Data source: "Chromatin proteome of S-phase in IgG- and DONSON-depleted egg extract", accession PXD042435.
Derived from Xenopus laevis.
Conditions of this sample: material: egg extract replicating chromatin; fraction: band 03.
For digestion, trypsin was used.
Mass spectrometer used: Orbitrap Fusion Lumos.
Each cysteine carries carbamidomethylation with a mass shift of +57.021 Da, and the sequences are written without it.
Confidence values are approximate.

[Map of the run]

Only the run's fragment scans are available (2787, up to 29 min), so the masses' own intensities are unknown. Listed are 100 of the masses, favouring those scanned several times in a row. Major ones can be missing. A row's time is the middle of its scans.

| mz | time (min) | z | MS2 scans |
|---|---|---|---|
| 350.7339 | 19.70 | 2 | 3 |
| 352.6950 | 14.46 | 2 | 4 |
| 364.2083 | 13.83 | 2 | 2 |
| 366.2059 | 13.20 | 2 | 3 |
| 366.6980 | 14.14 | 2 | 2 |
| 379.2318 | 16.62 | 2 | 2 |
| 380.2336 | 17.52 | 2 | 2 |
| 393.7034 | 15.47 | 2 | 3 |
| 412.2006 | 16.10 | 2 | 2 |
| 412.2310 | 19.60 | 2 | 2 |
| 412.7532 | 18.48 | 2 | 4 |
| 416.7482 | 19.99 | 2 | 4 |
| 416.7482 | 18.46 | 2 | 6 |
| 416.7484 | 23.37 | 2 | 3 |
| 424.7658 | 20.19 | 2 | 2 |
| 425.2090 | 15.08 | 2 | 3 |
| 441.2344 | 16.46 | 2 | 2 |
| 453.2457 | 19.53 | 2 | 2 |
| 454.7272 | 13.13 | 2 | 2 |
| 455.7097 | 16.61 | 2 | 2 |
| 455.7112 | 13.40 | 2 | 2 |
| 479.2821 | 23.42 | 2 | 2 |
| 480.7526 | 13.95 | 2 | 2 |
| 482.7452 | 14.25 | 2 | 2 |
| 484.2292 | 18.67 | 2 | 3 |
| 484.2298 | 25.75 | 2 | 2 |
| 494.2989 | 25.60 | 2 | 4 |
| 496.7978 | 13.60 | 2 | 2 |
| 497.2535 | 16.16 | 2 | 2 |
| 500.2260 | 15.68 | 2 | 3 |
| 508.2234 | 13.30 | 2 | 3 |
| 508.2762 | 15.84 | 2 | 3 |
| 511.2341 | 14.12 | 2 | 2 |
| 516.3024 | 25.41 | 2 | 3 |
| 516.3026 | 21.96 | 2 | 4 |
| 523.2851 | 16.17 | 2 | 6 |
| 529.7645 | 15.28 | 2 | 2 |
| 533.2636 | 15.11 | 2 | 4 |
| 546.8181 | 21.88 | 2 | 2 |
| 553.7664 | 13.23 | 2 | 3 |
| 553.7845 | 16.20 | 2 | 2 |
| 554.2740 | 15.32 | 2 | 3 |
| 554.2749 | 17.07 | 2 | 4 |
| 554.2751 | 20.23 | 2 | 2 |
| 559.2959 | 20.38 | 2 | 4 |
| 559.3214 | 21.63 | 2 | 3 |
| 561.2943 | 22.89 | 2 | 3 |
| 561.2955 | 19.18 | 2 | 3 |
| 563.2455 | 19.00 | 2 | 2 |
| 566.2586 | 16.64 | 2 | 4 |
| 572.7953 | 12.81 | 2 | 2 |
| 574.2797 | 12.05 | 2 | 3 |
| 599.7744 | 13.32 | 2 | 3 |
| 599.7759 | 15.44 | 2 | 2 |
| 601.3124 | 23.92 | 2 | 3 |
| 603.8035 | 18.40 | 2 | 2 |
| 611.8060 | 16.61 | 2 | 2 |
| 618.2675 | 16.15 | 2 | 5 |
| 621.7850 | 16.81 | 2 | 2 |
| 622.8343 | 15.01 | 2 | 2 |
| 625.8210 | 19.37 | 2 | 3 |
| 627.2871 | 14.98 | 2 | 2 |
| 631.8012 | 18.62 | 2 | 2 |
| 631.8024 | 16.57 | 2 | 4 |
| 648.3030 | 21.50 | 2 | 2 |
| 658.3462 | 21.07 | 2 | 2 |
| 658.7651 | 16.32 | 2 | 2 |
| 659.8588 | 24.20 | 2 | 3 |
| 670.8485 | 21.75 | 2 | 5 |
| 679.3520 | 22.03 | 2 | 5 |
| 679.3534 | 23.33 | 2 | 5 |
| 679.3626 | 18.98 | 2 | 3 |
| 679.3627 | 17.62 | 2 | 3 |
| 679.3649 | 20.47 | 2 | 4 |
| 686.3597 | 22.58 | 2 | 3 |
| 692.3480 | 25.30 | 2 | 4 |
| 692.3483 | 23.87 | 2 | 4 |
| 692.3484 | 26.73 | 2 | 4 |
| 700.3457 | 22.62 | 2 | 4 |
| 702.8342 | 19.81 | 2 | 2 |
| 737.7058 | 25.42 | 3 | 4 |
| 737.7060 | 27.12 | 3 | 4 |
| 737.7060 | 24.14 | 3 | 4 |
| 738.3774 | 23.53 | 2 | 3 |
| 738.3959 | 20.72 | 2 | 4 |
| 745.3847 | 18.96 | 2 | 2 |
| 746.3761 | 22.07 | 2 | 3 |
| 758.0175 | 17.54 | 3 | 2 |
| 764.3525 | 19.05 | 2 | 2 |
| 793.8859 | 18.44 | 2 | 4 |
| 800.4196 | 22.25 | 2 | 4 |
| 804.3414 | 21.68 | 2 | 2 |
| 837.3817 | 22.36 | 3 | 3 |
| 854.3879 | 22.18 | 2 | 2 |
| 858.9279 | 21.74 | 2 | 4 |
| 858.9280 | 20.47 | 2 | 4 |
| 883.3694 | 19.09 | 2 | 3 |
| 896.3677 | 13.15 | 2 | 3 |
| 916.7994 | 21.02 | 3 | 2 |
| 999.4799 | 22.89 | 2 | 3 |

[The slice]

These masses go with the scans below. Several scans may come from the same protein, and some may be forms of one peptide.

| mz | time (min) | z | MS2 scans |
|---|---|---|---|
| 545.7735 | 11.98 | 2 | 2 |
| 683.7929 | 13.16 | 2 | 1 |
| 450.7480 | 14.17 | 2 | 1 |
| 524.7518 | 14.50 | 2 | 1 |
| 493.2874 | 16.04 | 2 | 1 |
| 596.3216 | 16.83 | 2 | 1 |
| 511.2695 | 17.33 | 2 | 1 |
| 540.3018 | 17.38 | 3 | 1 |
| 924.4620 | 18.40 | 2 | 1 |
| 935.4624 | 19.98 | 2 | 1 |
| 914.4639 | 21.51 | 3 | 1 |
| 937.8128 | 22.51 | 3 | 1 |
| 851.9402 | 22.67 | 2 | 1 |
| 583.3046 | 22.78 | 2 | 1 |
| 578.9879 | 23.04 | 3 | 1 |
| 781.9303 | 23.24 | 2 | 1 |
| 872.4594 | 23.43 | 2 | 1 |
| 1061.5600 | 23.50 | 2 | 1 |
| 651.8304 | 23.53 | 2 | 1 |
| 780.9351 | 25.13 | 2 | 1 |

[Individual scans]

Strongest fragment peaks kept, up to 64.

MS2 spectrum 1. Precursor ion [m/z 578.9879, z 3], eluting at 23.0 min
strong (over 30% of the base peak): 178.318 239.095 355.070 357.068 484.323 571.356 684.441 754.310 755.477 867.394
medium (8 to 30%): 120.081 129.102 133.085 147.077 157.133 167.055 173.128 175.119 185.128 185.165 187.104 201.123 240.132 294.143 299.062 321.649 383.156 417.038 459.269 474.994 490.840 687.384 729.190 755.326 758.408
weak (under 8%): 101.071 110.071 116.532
Best hit: AAHSSEGNLLAISPVLR (highly likely)
Peaks accounted for: 110.071 -> immonium H | 157.133 -> int LA-CO | 173.128 -> int IS-CO | 175.119 -> y1 | 185.128 -> int LA | 201.123 -> int IS | 484.323 -> y4 | 571.356 -> y5 | 684.441 -> y6 | 754.310 -> b8 | 755.477 -> y7 | 867.394 -> b9

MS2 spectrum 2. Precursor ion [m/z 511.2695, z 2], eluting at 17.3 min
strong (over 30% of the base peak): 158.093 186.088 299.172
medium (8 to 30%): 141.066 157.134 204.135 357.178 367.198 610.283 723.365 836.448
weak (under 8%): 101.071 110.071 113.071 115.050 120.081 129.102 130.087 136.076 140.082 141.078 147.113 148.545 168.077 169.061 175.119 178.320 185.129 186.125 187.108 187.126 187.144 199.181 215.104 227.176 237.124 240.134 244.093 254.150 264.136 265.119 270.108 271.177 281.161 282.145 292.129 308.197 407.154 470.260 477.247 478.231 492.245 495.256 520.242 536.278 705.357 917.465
Best hit: NAILDQYGK (almost certain)
Peaks accounted for: 101.071 -> immonium Q | 129.102 -> y1-H2O | 130.087 -> y1-NH3 | 136.076 -> immonium Y | 147.113 -> y1 | 157.134 -> int AI-CO | 158.093 -> a2 | 168.077 -> b2-H2O | 169.061 -> b2-NH3 | 185.129 -> int AI | 186.088 -> b2 | 186.125 -> y2-H2O | 187.108 -> y2-NH3 | 199.181 -> int IL-CO | 204.135 -> y2 | 227.176 -> int IL | 244.093 -> int DQ | 264.136 -> int QY-CO | 271.177 -> a3 | 281.161 -> b3-H2O | 282.145 -> b3-NH3 | 292.129 -> int QY | 299.172 -> b3 | 357.178 -> int LDQ | 367.198 -> y3 | 407.154 -> int DQY | 470.260 -> int ILDQ | 477.247 -> y4-H2O | 478.231 -> y4-NH3 | 495.256 -> y4 | 520.242 -> int LDQY | 610.283 -> y5 | 705.357 -> y6-H2O | 723.365 -> y6 | 836.448 -> y7

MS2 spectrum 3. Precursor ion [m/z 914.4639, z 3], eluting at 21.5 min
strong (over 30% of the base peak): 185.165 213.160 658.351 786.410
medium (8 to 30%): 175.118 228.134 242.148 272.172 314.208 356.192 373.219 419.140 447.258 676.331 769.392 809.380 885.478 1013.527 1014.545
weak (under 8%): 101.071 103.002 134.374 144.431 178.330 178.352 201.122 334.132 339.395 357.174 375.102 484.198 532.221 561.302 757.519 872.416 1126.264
Best hit: VITSDDIKESPSVEDLQVQPSTPTR (highly likely)
Peaks accounted for: 101.071 -> immonium Q | 175.118 -> y1 | 185.165 -> a2 | 213.160 -> b2 | 228.134 -> int QV | 242.148 -> int LQ | 314.208 -> b3 | 356.192 -> y3-NH3 | 357.174 -> int DLQ | 373.219 -> y3 | 419.140 -> int TSDD | 561.302 -> y5 | 658.351 -> y6 | 786.410 -> y7 | 885.478 -> y8 | 1013.527 -> y9

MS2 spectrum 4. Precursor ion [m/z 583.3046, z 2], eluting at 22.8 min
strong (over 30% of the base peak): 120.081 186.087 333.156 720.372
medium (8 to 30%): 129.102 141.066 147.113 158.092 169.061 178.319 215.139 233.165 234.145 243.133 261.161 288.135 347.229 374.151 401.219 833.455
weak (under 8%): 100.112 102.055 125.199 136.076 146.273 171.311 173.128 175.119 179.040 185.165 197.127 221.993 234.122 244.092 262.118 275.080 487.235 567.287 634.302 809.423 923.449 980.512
Best hit: ANFICNVLSK (almost certain)
Peaks accounted for: 120.081 -> immonium F | 129.102 -> y1-H2O | 147.113 -> y1 | 158.092 -> a2 | 169.061 -> b2-NH3 | 186.087 -> b2 | 233.165 -> int FI-CO | 234.122 -> int NF-CO | 234.145 -> y2 | 261.161 -> int FI | 262.118 -> int NF | 275.080 -> int CN | 333.156 -> b3 | 347.229 -> y3 | 374.151 -> int CNV | 487.235 -> int ICNV | 720.372 -> y6 | 833.455 -> y7

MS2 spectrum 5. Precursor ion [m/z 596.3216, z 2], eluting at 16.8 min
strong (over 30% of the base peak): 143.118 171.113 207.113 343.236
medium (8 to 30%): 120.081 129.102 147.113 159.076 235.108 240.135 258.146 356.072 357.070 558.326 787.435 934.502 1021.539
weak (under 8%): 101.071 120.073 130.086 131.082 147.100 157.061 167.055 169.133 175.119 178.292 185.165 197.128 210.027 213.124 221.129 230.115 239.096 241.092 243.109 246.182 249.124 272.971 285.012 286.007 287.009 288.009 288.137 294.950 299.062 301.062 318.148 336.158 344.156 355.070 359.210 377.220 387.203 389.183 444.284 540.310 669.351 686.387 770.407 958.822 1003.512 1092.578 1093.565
Best hit: VASFTQNTPVK (almost certain)
Peaks accounted for: 101.071 -> immonium Q | 120.081 -> immonium F | 129.102 -> y1-H2O | 130.086 -> y1-NH3 | 131.082 -> int AS-CO | 143.118 -> a2 | 147.113 -> y1 | 159.076 -> int AS | 169.133 -> int PV-CO | 171.113 -> b2 | 197.128 -> int PV | 207.113 -> int SF-CO | 221.129 -> int FT-CO | 230.115 -> int TQ | 235.108 -> int SF | 240.135 -> b3-H2O | 243.109 -> int QN | 246.182 -> y2 | 249.124 -> int FT | 258.146 -> b3 | 318.148 -> int SFT-H2O | 336.158 -> int SFT | 343.236 -> y3 | 344.156 -> int TQN | 387.203 -> b4-H2O | 444.284 -> y4 | 558.326 -> y5 | 686.387 -> y6 | 770.407 -> y7-NH3 | 787.435 -> y7 | 934.502 -> y8 | 1021.539 -> y9 | 1092.578 -> y10

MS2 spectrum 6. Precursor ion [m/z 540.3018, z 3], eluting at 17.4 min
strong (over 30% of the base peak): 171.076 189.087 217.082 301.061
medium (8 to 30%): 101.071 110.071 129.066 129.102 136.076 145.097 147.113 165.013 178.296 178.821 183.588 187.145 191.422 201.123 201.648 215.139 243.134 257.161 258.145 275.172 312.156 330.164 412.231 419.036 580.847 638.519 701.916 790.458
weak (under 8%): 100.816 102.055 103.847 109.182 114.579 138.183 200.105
Best hit: TDLELTRPPIAHQK (almost certain)
Peaks accounted for: 101.071 -> immonium Q | 102.055 -> immonium E | 110.071 -> immonium H | 129.102 -> y1-H2O | 147.113 -> y1 | 187.145 -> int LT-CO | 189.087 -> a2 | 215.139 -> int LT | 217.082 -> b2 | 243.134 -> int LE | 257.161 -> y2-H2O | 258.145 -> y2-NH3 | 275.172 -> y2 | 312.156 -> b3-H2O | 330.164 -> b3 | 412.231 -> y3 | 580.847 -> y10(2+) | 701.916 -> y12(2+) | 790.458 -> y7

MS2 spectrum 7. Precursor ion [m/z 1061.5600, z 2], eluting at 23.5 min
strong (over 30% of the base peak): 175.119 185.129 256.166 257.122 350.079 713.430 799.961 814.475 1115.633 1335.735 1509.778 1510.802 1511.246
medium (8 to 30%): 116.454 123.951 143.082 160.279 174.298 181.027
Best hit: ALAANTASSGYTSITPQSILR (highly likely)
Peaks accounted for: 143.082 -> int AA | 175.119 -> y1 | 185.129 -> b2 | 256.166 -> b3 | 257.122 -> int AAN | 713.430 -> y6 | 814.475 -> y7 | 1115.633 -> y10 | 1335.735 -> y12 | 1509.778 -> y14

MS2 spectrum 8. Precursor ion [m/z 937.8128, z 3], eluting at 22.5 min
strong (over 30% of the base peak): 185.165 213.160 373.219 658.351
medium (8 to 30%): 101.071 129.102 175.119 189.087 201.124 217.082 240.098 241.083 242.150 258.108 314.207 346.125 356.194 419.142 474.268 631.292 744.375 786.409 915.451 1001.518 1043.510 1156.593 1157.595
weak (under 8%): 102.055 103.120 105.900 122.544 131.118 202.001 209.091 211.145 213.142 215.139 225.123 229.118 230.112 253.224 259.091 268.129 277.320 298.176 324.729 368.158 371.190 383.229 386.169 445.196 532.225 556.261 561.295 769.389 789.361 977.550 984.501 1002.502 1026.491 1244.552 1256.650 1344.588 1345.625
Best hit: VITSDDIKEPLSEEVLQEQPSTPTR (almost certain)
Peaks accounted for: 101.071 -> immonium Q | 102.055 -> immonium E | 175.119 -> y1 | 185.165 -> a2 | 189.087 -> int TS | 201.124 -> int LS | 211.145 -> int PL | 213.160 -> b2 | 215.139 -> int IT | 217.082 -> int SE | 229.118 -> int DI | 230.112 -> int QE-CO | 240.098 -> int QE-H2O | 241.083 -> int EE-H2O | 242.150 -> int LQ | 258.108 -> int QE | 259.091 -> int EE | 298.176 -> int PLS | 314.207 -> b3 | 346.125 -> int SEE | 356.194 -> y3-NH3 | 368.158 -> int QEQ-H2O | 371.190 -> int LQE | 373.219 -> y3 | 383.229 -> b4-H2O | 386.169 -> int QEQ | 419.142 -> int TSDD | 474.268 -> y4 | 556.261 -> int PLSEE | 561.295 -> y5 | 631.292 -> b6 | 658.351 -> y6 | 744.375 -> b7 | 769.389 -> y7-NH3 | 786.409 -> y7 | 915.451 -> y8 | 1001.518 -> b9 | 1026.491 -> y9-NH3 | 1043.510 -> y9 | 1156.593 -> y10 | 1157.595 -> y10 13C

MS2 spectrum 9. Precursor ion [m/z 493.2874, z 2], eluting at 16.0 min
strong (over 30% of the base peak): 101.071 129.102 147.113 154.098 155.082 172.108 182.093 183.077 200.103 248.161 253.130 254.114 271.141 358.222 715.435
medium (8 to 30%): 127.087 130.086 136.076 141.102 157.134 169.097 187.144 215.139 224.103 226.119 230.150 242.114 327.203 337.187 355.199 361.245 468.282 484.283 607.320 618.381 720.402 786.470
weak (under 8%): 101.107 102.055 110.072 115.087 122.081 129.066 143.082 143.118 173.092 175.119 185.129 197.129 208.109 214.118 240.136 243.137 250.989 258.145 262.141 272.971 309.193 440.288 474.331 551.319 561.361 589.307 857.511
Best hit: QAAPGSIITK (almost certain)
Peaks accounted for: 101.071 -> a1 | 101.107 -> immonium K | 115.087 -> int AA-CO | 127.087 -> int PG-CO | 129.102 -> y1-H2O | 130.086 -> y1-NH3 | 141.102 -> int AP-CO | 143.082 -> int AA | 147.113 -> y1 | 155.082 -> int PG | 169.097 -> int AP | 172.108 -> a2 | 182.093 -> b2-H2O | 183.077 -> b2-NH3 | 187.144 -> int IT-CO | 197.129 -> int IT-H2O | 200.103 -> b2 | 215.139 -> int IT | 224.103 -> int PGS-H2O | 226.119 -> int APG | 230.150 -> y2-H2O | 240.136 -> int AAP | 242.114 -> int PGS | 248.161 -> y2 | 253.130 -> b3-H2O | 254.114 -> b3-NH3 | 258.145 -> int GSI | 271.141 -> b3 | 355.199 -> int PGSI | 358.222 -> y7(2+) | 361.245 -> y3 | 468.282 -> int PGSII | 474.331 -> y4 | 484.283 -> precursor-H2O(2+) | 561.361 -> y5 | 607.320 -> b7-H2O | 618.381 -> y6 | 715.435 -> y7 | 720.402 -> b8-H2O | 786.470 -> y8 | 857.511 -> y9

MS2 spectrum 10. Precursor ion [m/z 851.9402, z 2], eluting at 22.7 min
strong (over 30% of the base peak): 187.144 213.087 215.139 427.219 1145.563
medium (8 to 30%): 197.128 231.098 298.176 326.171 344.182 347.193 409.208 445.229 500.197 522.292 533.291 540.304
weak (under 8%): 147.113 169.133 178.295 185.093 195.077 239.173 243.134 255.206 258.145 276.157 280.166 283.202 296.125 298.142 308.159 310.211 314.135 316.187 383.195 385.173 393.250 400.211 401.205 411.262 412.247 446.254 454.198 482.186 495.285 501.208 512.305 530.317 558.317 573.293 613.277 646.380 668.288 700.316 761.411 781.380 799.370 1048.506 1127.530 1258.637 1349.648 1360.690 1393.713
Best hit: TLETLPSEADLSVAEK (almost certain)
Peaks accounted for: 147.113 -> y1 | 185.093 -> int PS | 187.144 -> a2 | 197.128 -> b2-H2O | 213.087 -> int ET-H2O | 215.139 -> b2 | 231.098 -> int ET | 243.134 -> int LE | 258.145 -> y2-H2O | 276.157 -> y2 | 280.166 -> int LPS-H2O | 296.125 -> int PSE-H2O | 298.176 -> int LPS | 314.135 -> int PSE | 316.187 -> a3 | 326.171 -> b3-H2O | 344.182 -> b3 | 347.193 -> y3 | 385.173 -> int PSEA | 427.219 -> b4-H2O | 445.229 -> b4 | 446.254 -> y4 | 500.197 -> int PSEAD | 530.317 -> a5 | 533.291 -> y5 | 540.304 -> b5-H2O | 558.317 -> b5 | 573.293 -> y11(2+) | 646.380 -> y6 | 761.411 -> y7 | 1048.506 -> y10 | 1145.563 -> y11 | 1258.637 -> y12

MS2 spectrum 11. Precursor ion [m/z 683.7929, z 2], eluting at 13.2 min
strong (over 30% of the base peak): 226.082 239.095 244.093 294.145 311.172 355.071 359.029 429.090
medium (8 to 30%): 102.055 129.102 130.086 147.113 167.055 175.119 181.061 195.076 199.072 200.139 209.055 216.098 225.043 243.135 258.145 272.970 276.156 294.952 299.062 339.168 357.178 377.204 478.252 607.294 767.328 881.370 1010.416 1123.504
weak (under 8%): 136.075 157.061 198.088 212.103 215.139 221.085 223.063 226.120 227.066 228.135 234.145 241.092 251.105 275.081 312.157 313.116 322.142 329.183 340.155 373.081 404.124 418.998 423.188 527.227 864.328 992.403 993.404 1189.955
Best hit: ENIENCETTEK (almost certain)
Peaks accounted for: 102.055 -> a1 | 129.102 -> y1-H2O | 130.086 -> y1-NH3 | 147.113 -> y1 | 200.139 -> int NI-CO | 215.139 -> int IE-CO | 216.098 -> a2 | 226.082 -> b2-H2O | 227.066 -> b2-NH3 | 228.135 -> int NI | 243.135 -> int IE | 244.093 -> b2 | 258.145 -> y2-H2O | 275.081 -> int NC | 276.156 -> y2 | 329.183 -> a3 | 339.168 -> b3-H2O | 340.155 -> b3-NH3 | 357.178 -> b3 | 377.204 -> y3 | 404.124 -> int ENC | 478.252 -> y4 | 607.294 -> y5 | 767.328 -> y6 | 881.370 -> y7 | 992.403 -> y8-H2O | 993.404 -> y8-H2O 13C | 1010.416 -> y8 | 1123.504 -> y9

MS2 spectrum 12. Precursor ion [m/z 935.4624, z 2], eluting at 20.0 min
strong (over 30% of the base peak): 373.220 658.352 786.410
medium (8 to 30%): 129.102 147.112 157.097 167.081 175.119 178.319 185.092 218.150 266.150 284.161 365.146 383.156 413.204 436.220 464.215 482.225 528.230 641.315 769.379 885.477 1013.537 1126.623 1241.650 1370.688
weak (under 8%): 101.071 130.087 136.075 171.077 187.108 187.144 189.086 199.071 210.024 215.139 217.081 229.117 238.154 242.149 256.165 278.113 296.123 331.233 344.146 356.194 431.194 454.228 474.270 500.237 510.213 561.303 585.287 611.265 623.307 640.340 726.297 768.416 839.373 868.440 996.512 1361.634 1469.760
Compared with scan 3, the neutral mass is about 871.46 Da lighter. Recurring here: that scan's y1, y3, y5, y6, y7, y8 and y9.
Best hit: ESPSVEDLQVQPSTPTR (almost certain)
Peaks accounted for: 101.071 -> immonium Q | 157.097 -> int SP-CO | 167.081 -> int SP-H2O | 175.119 -> y1 | 185.092 -> int SP | 187.108 -> int SV | 189.086 -> a2 | 199.071 -> b2-H2O | 217.081 -> b2 | 229.117 -> int VE | 242.149 -> int LQ | 266.150 -> int PSV-H2O | 284.161 -> int PSV | 296.123 -> b3-H2O | 344.146 -> int VED | 356.194 -> y3-NH3 | 373.220 -> y3 | 383.156 -> b4-H2O | 413.204 -> int PSVE | 474.270 -> y4 | 482.225 -> b5-H2O | 500.237 -> b5 | 528.230 -> int PSVED | 561.303 -> y5 | 611.265 -> b6-H2O | 640.340 -> y6-H2O | 641.315 -> int PSVEDL | 658.352 -> y6 | 726.297 -> b7-H2O | 769.379 -> y7-NH3 | 786.410 -> y7 | 839.373 -> b8-H2O | 885.477 -> y8 | 996.512 -> y9-NH3 | 1013.537 -> y9 | 1126.623 -> y10 | 1241.650 -> y11 | 1370.688 -> y12 | 1469.760 -> y13

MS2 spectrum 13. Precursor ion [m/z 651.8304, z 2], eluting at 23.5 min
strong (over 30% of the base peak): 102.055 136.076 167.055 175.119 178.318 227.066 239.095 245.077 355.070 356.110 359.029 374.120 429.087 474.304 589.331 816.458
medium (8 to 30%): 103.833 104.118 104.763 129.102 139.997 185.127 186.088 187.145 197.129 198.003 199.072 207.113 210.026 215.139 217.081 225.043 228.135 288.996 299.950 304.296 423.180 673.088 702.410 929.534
Best hit: EDEINLDSVLR (almost certain)
Peaks accounted for: 102.055 -> a1 | 175.119 -> y1 | 217.081 -> a2 | 227.066 -> b2-H2O | 228.135 -> int IN | 245.077 -> b2 | 356.110 -> b3-H2O | 374.120 -> b3 | 474.304 -> y4 | 589.331 -> y5 | 702.410 -> y6 | 816.458 -> y7 | 929.534 -> y8

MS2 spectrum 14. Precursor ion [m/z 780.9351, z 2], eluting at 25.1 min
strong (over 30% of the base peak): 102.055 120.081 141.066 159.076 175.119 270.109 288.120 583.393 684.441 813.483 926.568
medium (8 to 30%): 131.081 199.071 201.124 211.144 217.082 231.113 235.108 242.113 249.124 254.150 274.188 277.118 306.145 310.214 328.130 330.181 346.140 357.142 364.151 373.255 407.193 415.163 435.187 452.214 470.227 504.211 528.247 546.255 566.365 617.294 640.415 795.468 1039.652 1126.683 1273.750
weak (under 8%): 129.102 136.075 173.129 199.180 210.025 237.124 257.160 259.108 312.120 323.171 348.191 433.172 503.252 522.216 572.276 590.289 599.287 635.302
Best hit: ASEFSLLETPLVVR (almost certain)
Peaks accounted for: 102.055 -> immonium E | 120.081 -> immonium F | 131.081 -> a2 | 141.066 -> b2-H2O | 159.076 -> b2 | 173.129 -> int SL-CO | 175.119 -> y1 | 199.071 -> int SE-H2O | 201.124 -> int SL | 211.144 -> int PL | 217.082 -> int SE | 235.108 -> int FS | 249.124 -> int EF-CO | 257.160 -> y2-NH3 | 259.108 -> int EF-H2O | 270.109 -> b3-H2O | 274.188 -> y2 | 277.118 -> int EF | 288.120 -> b3 | 310.214 -> int PLV | 330.181 -> int FSL-H2O | 346.140 -> int SEF-H2O | 348.191 -> int FSL | 364.151 -> int SEF | 373.255 -> y3 | 407.193 -> a4 | 435.187 -> b4 | 504.211 -> b5-H2O | 522.216 -> b5 | 566.365 -> y5-NH3 | 583.393 -> y5 | 617.294 -> b6-H2O | 635.302 -> b6 | 684.441 -> y6 | 795.468 -> y7-H2O | 813.483 -> y7 | 926.568 -> y8 | 1039.652 -> y9 | 1126.683 -> y10 | 1273.750 -> y11

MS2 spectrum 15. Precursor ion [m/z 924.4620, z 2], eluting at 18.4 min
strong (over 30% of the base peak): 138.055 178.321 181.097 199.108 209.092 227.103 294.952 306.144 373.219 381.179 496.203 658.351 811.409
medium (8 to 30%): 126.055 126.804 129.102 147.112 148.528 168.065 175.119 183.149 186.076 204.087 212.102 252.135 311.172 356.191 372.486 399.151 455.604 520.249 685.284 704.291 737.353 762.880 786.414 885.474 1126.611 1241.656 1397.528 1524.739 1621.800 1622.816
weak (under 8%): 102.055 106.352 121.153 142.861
Best hit: EPPPGEDLQVQPSTPTR (almost certain)
Peaks accounted for: 102.055 -> a1 | 175.119 -> y1 | 199.108 -> a2 | 209.092 -> b2-H2O | 227.103 -> b2 | 252.135 -> int PPG | 306.144 -> b3-H2O | 356.191 -> y3-NH3 | 373.219 -> y3 | 381.179 -> int PPGE | 399.151 -> int PGED | 496.203 -> int PPGED | 658.351 -> y6 | 704.291 -> b7-H2O | 762.880 -> y14(2+) | 786.414 -> y7 | 811.409 -> y15(2+) | 885.474 -> y8 | 1126.611 -> y10 | 1241.656 -> y11 | 1524.739 -> y14 | 1621.800 -> y15 | 1622.816 -> y15 13C

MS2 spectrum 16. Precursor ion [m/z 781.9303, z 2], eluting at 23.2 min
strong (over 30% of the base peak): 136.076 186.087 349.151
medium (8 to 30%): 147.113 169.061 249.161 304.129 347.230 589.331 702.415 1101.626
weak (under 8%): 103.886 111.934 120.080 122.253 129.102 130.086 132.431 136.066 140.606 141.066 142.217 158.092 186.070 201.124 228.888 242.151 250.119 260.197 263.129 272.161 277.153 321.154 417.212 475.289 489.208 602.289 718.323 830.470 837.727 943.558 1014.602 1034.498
Best hit: ANYISALQLNQSLK (almost certain)
Peaks accounted for: 129.102 -> y1-H2O | 130.086 -> y1-NH3 | 136.076 -> immonium Y | 147.113 -> y1 | 158.092 -> a2 | 169.061 -> b2-NH3 | 186.087 -> b2 | 201.124 -> int IS | 242.151 -> int LQ | 249.161 -> int YI-CO | 260.197 -> y2 | 272.161 -> int ISA | 277.153 -> int YI | 321.154 -> a3 | 347.230 -> y3 | 349.151 -> b3 | 475.289 -> y4 | 589.331 -> y5 | 602.289 -> b6-H2O | 702.415 -> y6 | 830.470 -> y7 | 943.558 -> y8 | 1014.602 -> y9 | 1101.626 -> y10

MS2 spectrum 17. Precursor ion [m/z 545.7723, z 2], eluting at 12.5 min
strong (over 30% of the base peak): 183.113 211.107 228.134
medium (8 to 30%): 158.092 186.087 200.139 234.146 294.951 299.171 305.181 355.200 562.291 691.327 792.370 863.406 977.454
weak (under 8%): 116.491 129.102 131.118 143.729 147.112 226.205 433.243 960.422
Best hit: INATEEQASK (almost certain)
Peaks accounted for: 129.102 -> y1-H2O | 147.112 -> y1 | 158.092 -> int NA-CO | 186.087 -> int NA | 200.139 -> a2 | 211.107 -> b2-NH3 | 228.134 -> b2 | 234.146 -> y2 | 299.171 -> b3 | 305.181 -> y3 | 433.243 -> y4 | 562.291 -> y5 | 691.327 -> y6 | 792.370 -> y7 | 863.406 -> y8 | 960.422 -> y9-NH3 | 977.454 -> y9

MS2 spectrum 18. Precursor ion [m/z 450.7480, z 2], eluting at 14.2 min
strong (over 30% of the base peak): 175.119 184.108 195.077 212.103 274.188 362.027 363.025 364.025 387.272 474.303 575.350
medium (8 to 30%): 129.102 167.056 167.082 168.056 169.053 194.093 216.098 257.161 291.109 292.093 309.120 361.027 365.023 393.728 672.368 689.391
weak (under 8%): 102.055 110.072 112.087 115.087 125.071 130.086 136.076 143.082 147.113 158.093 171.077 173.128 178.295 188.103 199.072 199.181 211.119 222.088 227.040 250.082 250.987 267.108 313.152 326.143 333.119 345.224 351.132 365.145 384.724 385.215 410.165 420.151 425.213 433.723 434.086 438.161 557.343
Best hit: NPNTSIVR (almost certain)
Peaks accounted for: 112.087 -> immonium R-NH3 | 158.093 -> y1-NH3 | 175.119 -> y1 | 184.108 -> a2 | 188.103 -> int NT-CO | 194.093 -> b2-H2O | 195.077 -> b2-NH3 | 212.103 -> b2 | 216.098 -> int NT | 257.161 -> y2-NH3 | 274.188 -> y2 | 309.120 -> b3-NH3 | 313.152 -> int PNT | 326.143 -> b3 | 384.724 -> y7-H2O(2+) | 385.215 -> y7-NH3(2+) | 387.272 -> y3 | 393.728 -> y7(2+) | 410.165 -> b4-NH3 | 474.303 -> y4 | 557.343 -> y5-H2O | 575.350 -> y5 | 672.368 -> y6-NH3 | 689.391 -> y6

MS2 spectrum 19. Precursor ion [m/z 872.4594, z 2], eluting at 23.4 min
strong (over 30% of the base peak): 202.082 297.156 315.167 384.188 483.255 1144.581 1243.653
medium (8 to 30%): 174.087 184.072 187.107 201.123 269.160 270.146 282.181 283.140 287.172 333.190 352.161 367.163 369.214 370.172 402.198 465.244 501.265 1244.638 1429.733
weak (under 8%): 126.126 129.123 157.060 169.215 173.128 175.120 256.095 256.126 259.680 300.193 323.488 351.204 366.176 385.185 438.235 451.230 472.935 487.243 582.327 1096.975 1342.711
Best hit: NSISVVPEEELTLGTR (highly likely)
Peaks accounted for: 173.128 -> int SI-CO | 174.087 -> a2 | 175.120 -> y1 | 184.072 -> b2-H2O | 187.107 -> int SV | 201.123 -> int SI | 202.082 -> b2 | 282.181 -> int ISV-H2O | 287.172 -> a3 | 297.156 -> b3-H2O | 300.193 -> int ISV | 315.167 -> b3 | 333.190 -> y3 | 384.188 -> b4-H2O | 402.198 -> b4 | 451.230 -> y8-NH3(2+) | 483.255 -> b5-H2O | 501.265 -> b5 | 582.327 -> b6-H2O | 1144.581 -> y10 | 1243.653 -> y11 | 1342.711 -> y12

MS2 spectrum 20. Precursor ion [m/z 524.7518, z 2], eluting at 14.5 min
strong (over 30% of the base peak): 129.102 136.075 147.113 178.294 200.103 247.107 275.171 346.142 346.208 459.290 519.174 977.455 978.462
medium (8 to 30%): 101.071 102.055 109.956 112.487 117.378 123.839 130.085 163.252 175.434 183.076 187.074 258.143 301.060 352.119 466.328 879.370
Best hit: no peptide assigned

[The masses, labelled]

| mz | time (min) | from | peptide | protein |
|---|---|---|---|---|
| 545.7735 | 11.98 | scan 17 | INATEEQASK | ahctf1 |
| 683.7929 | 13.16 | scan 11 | ENIENCETTEK | ahctf1 |
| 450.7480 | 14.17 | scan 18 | NPNTSIVR | ahctf1 |
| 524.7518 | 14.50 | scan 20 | unassigned | - |
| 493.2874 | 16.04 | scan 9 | QAAPGSIITK | ahctf1 |
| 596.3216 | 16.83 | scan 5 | VASFTQNTPVK | ahctf1 |
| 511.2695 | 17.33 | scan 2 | NAILDQYGK | ahctf1 |
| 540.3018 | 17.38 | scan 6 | TDLELTRPPIAHQK | ahctf1 |
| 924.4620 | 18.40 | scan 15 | EPPPGEDLQVQPSTPTR | ahctf1 |
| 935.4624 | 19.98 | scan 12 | ESPSVEDLQVQPSTPTR | ahctf1 |
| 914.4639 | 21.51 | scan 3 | VITSDDIKESPSVEDLQVQPSTPTR | ahctf1 |
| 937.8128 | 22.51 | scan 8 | VITSDDIKEPLSEEVLQEQPSTPTR | ahctf1 |
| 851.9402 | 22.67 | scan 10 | TLETLPSEADLSVAEK | ahctf1 |
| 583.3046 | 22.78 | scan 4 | ANFICNVLSK | ahctf1 |
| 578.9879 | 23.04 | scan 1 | AAHSSEGNLLAISPVLR | ahctf1 |
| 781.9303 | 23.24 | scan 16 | ANYISALQLNQSLK | ahctf1 |
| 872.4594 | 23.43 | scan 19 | NSISVVPEEELTLGTR | ahctf1 |
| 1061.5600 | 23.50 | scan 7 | ALAANTASSGYTSITPQSILR | ahctf1 |
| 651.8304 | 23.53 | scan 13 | EDEINLDSVLR | ahctf1 |
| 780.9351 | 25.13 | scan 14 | ASEFSLLETPLVVR | ahctf1 |

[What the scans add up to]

- Scans 1, 2, 3, 4, 5, 6, 7, 8, 9, 10, 11, 12, 13, 14, 15, 16, 17, 18 and 19: 19 peptides of Protein ELYS (ahctf1, Q5U249). These scans cover residues 25-35, 959-972, 991-999, 1038-1057, 1164-1177, 1181-1201, 1244-1260, 1273-1283, 1574-1587, 1594-1604, 1621-1636, 1768-1783, 1864-1880, 1886-1910, 1976-2000, 2130-2139 and 2189-2196 of its 2408 residues.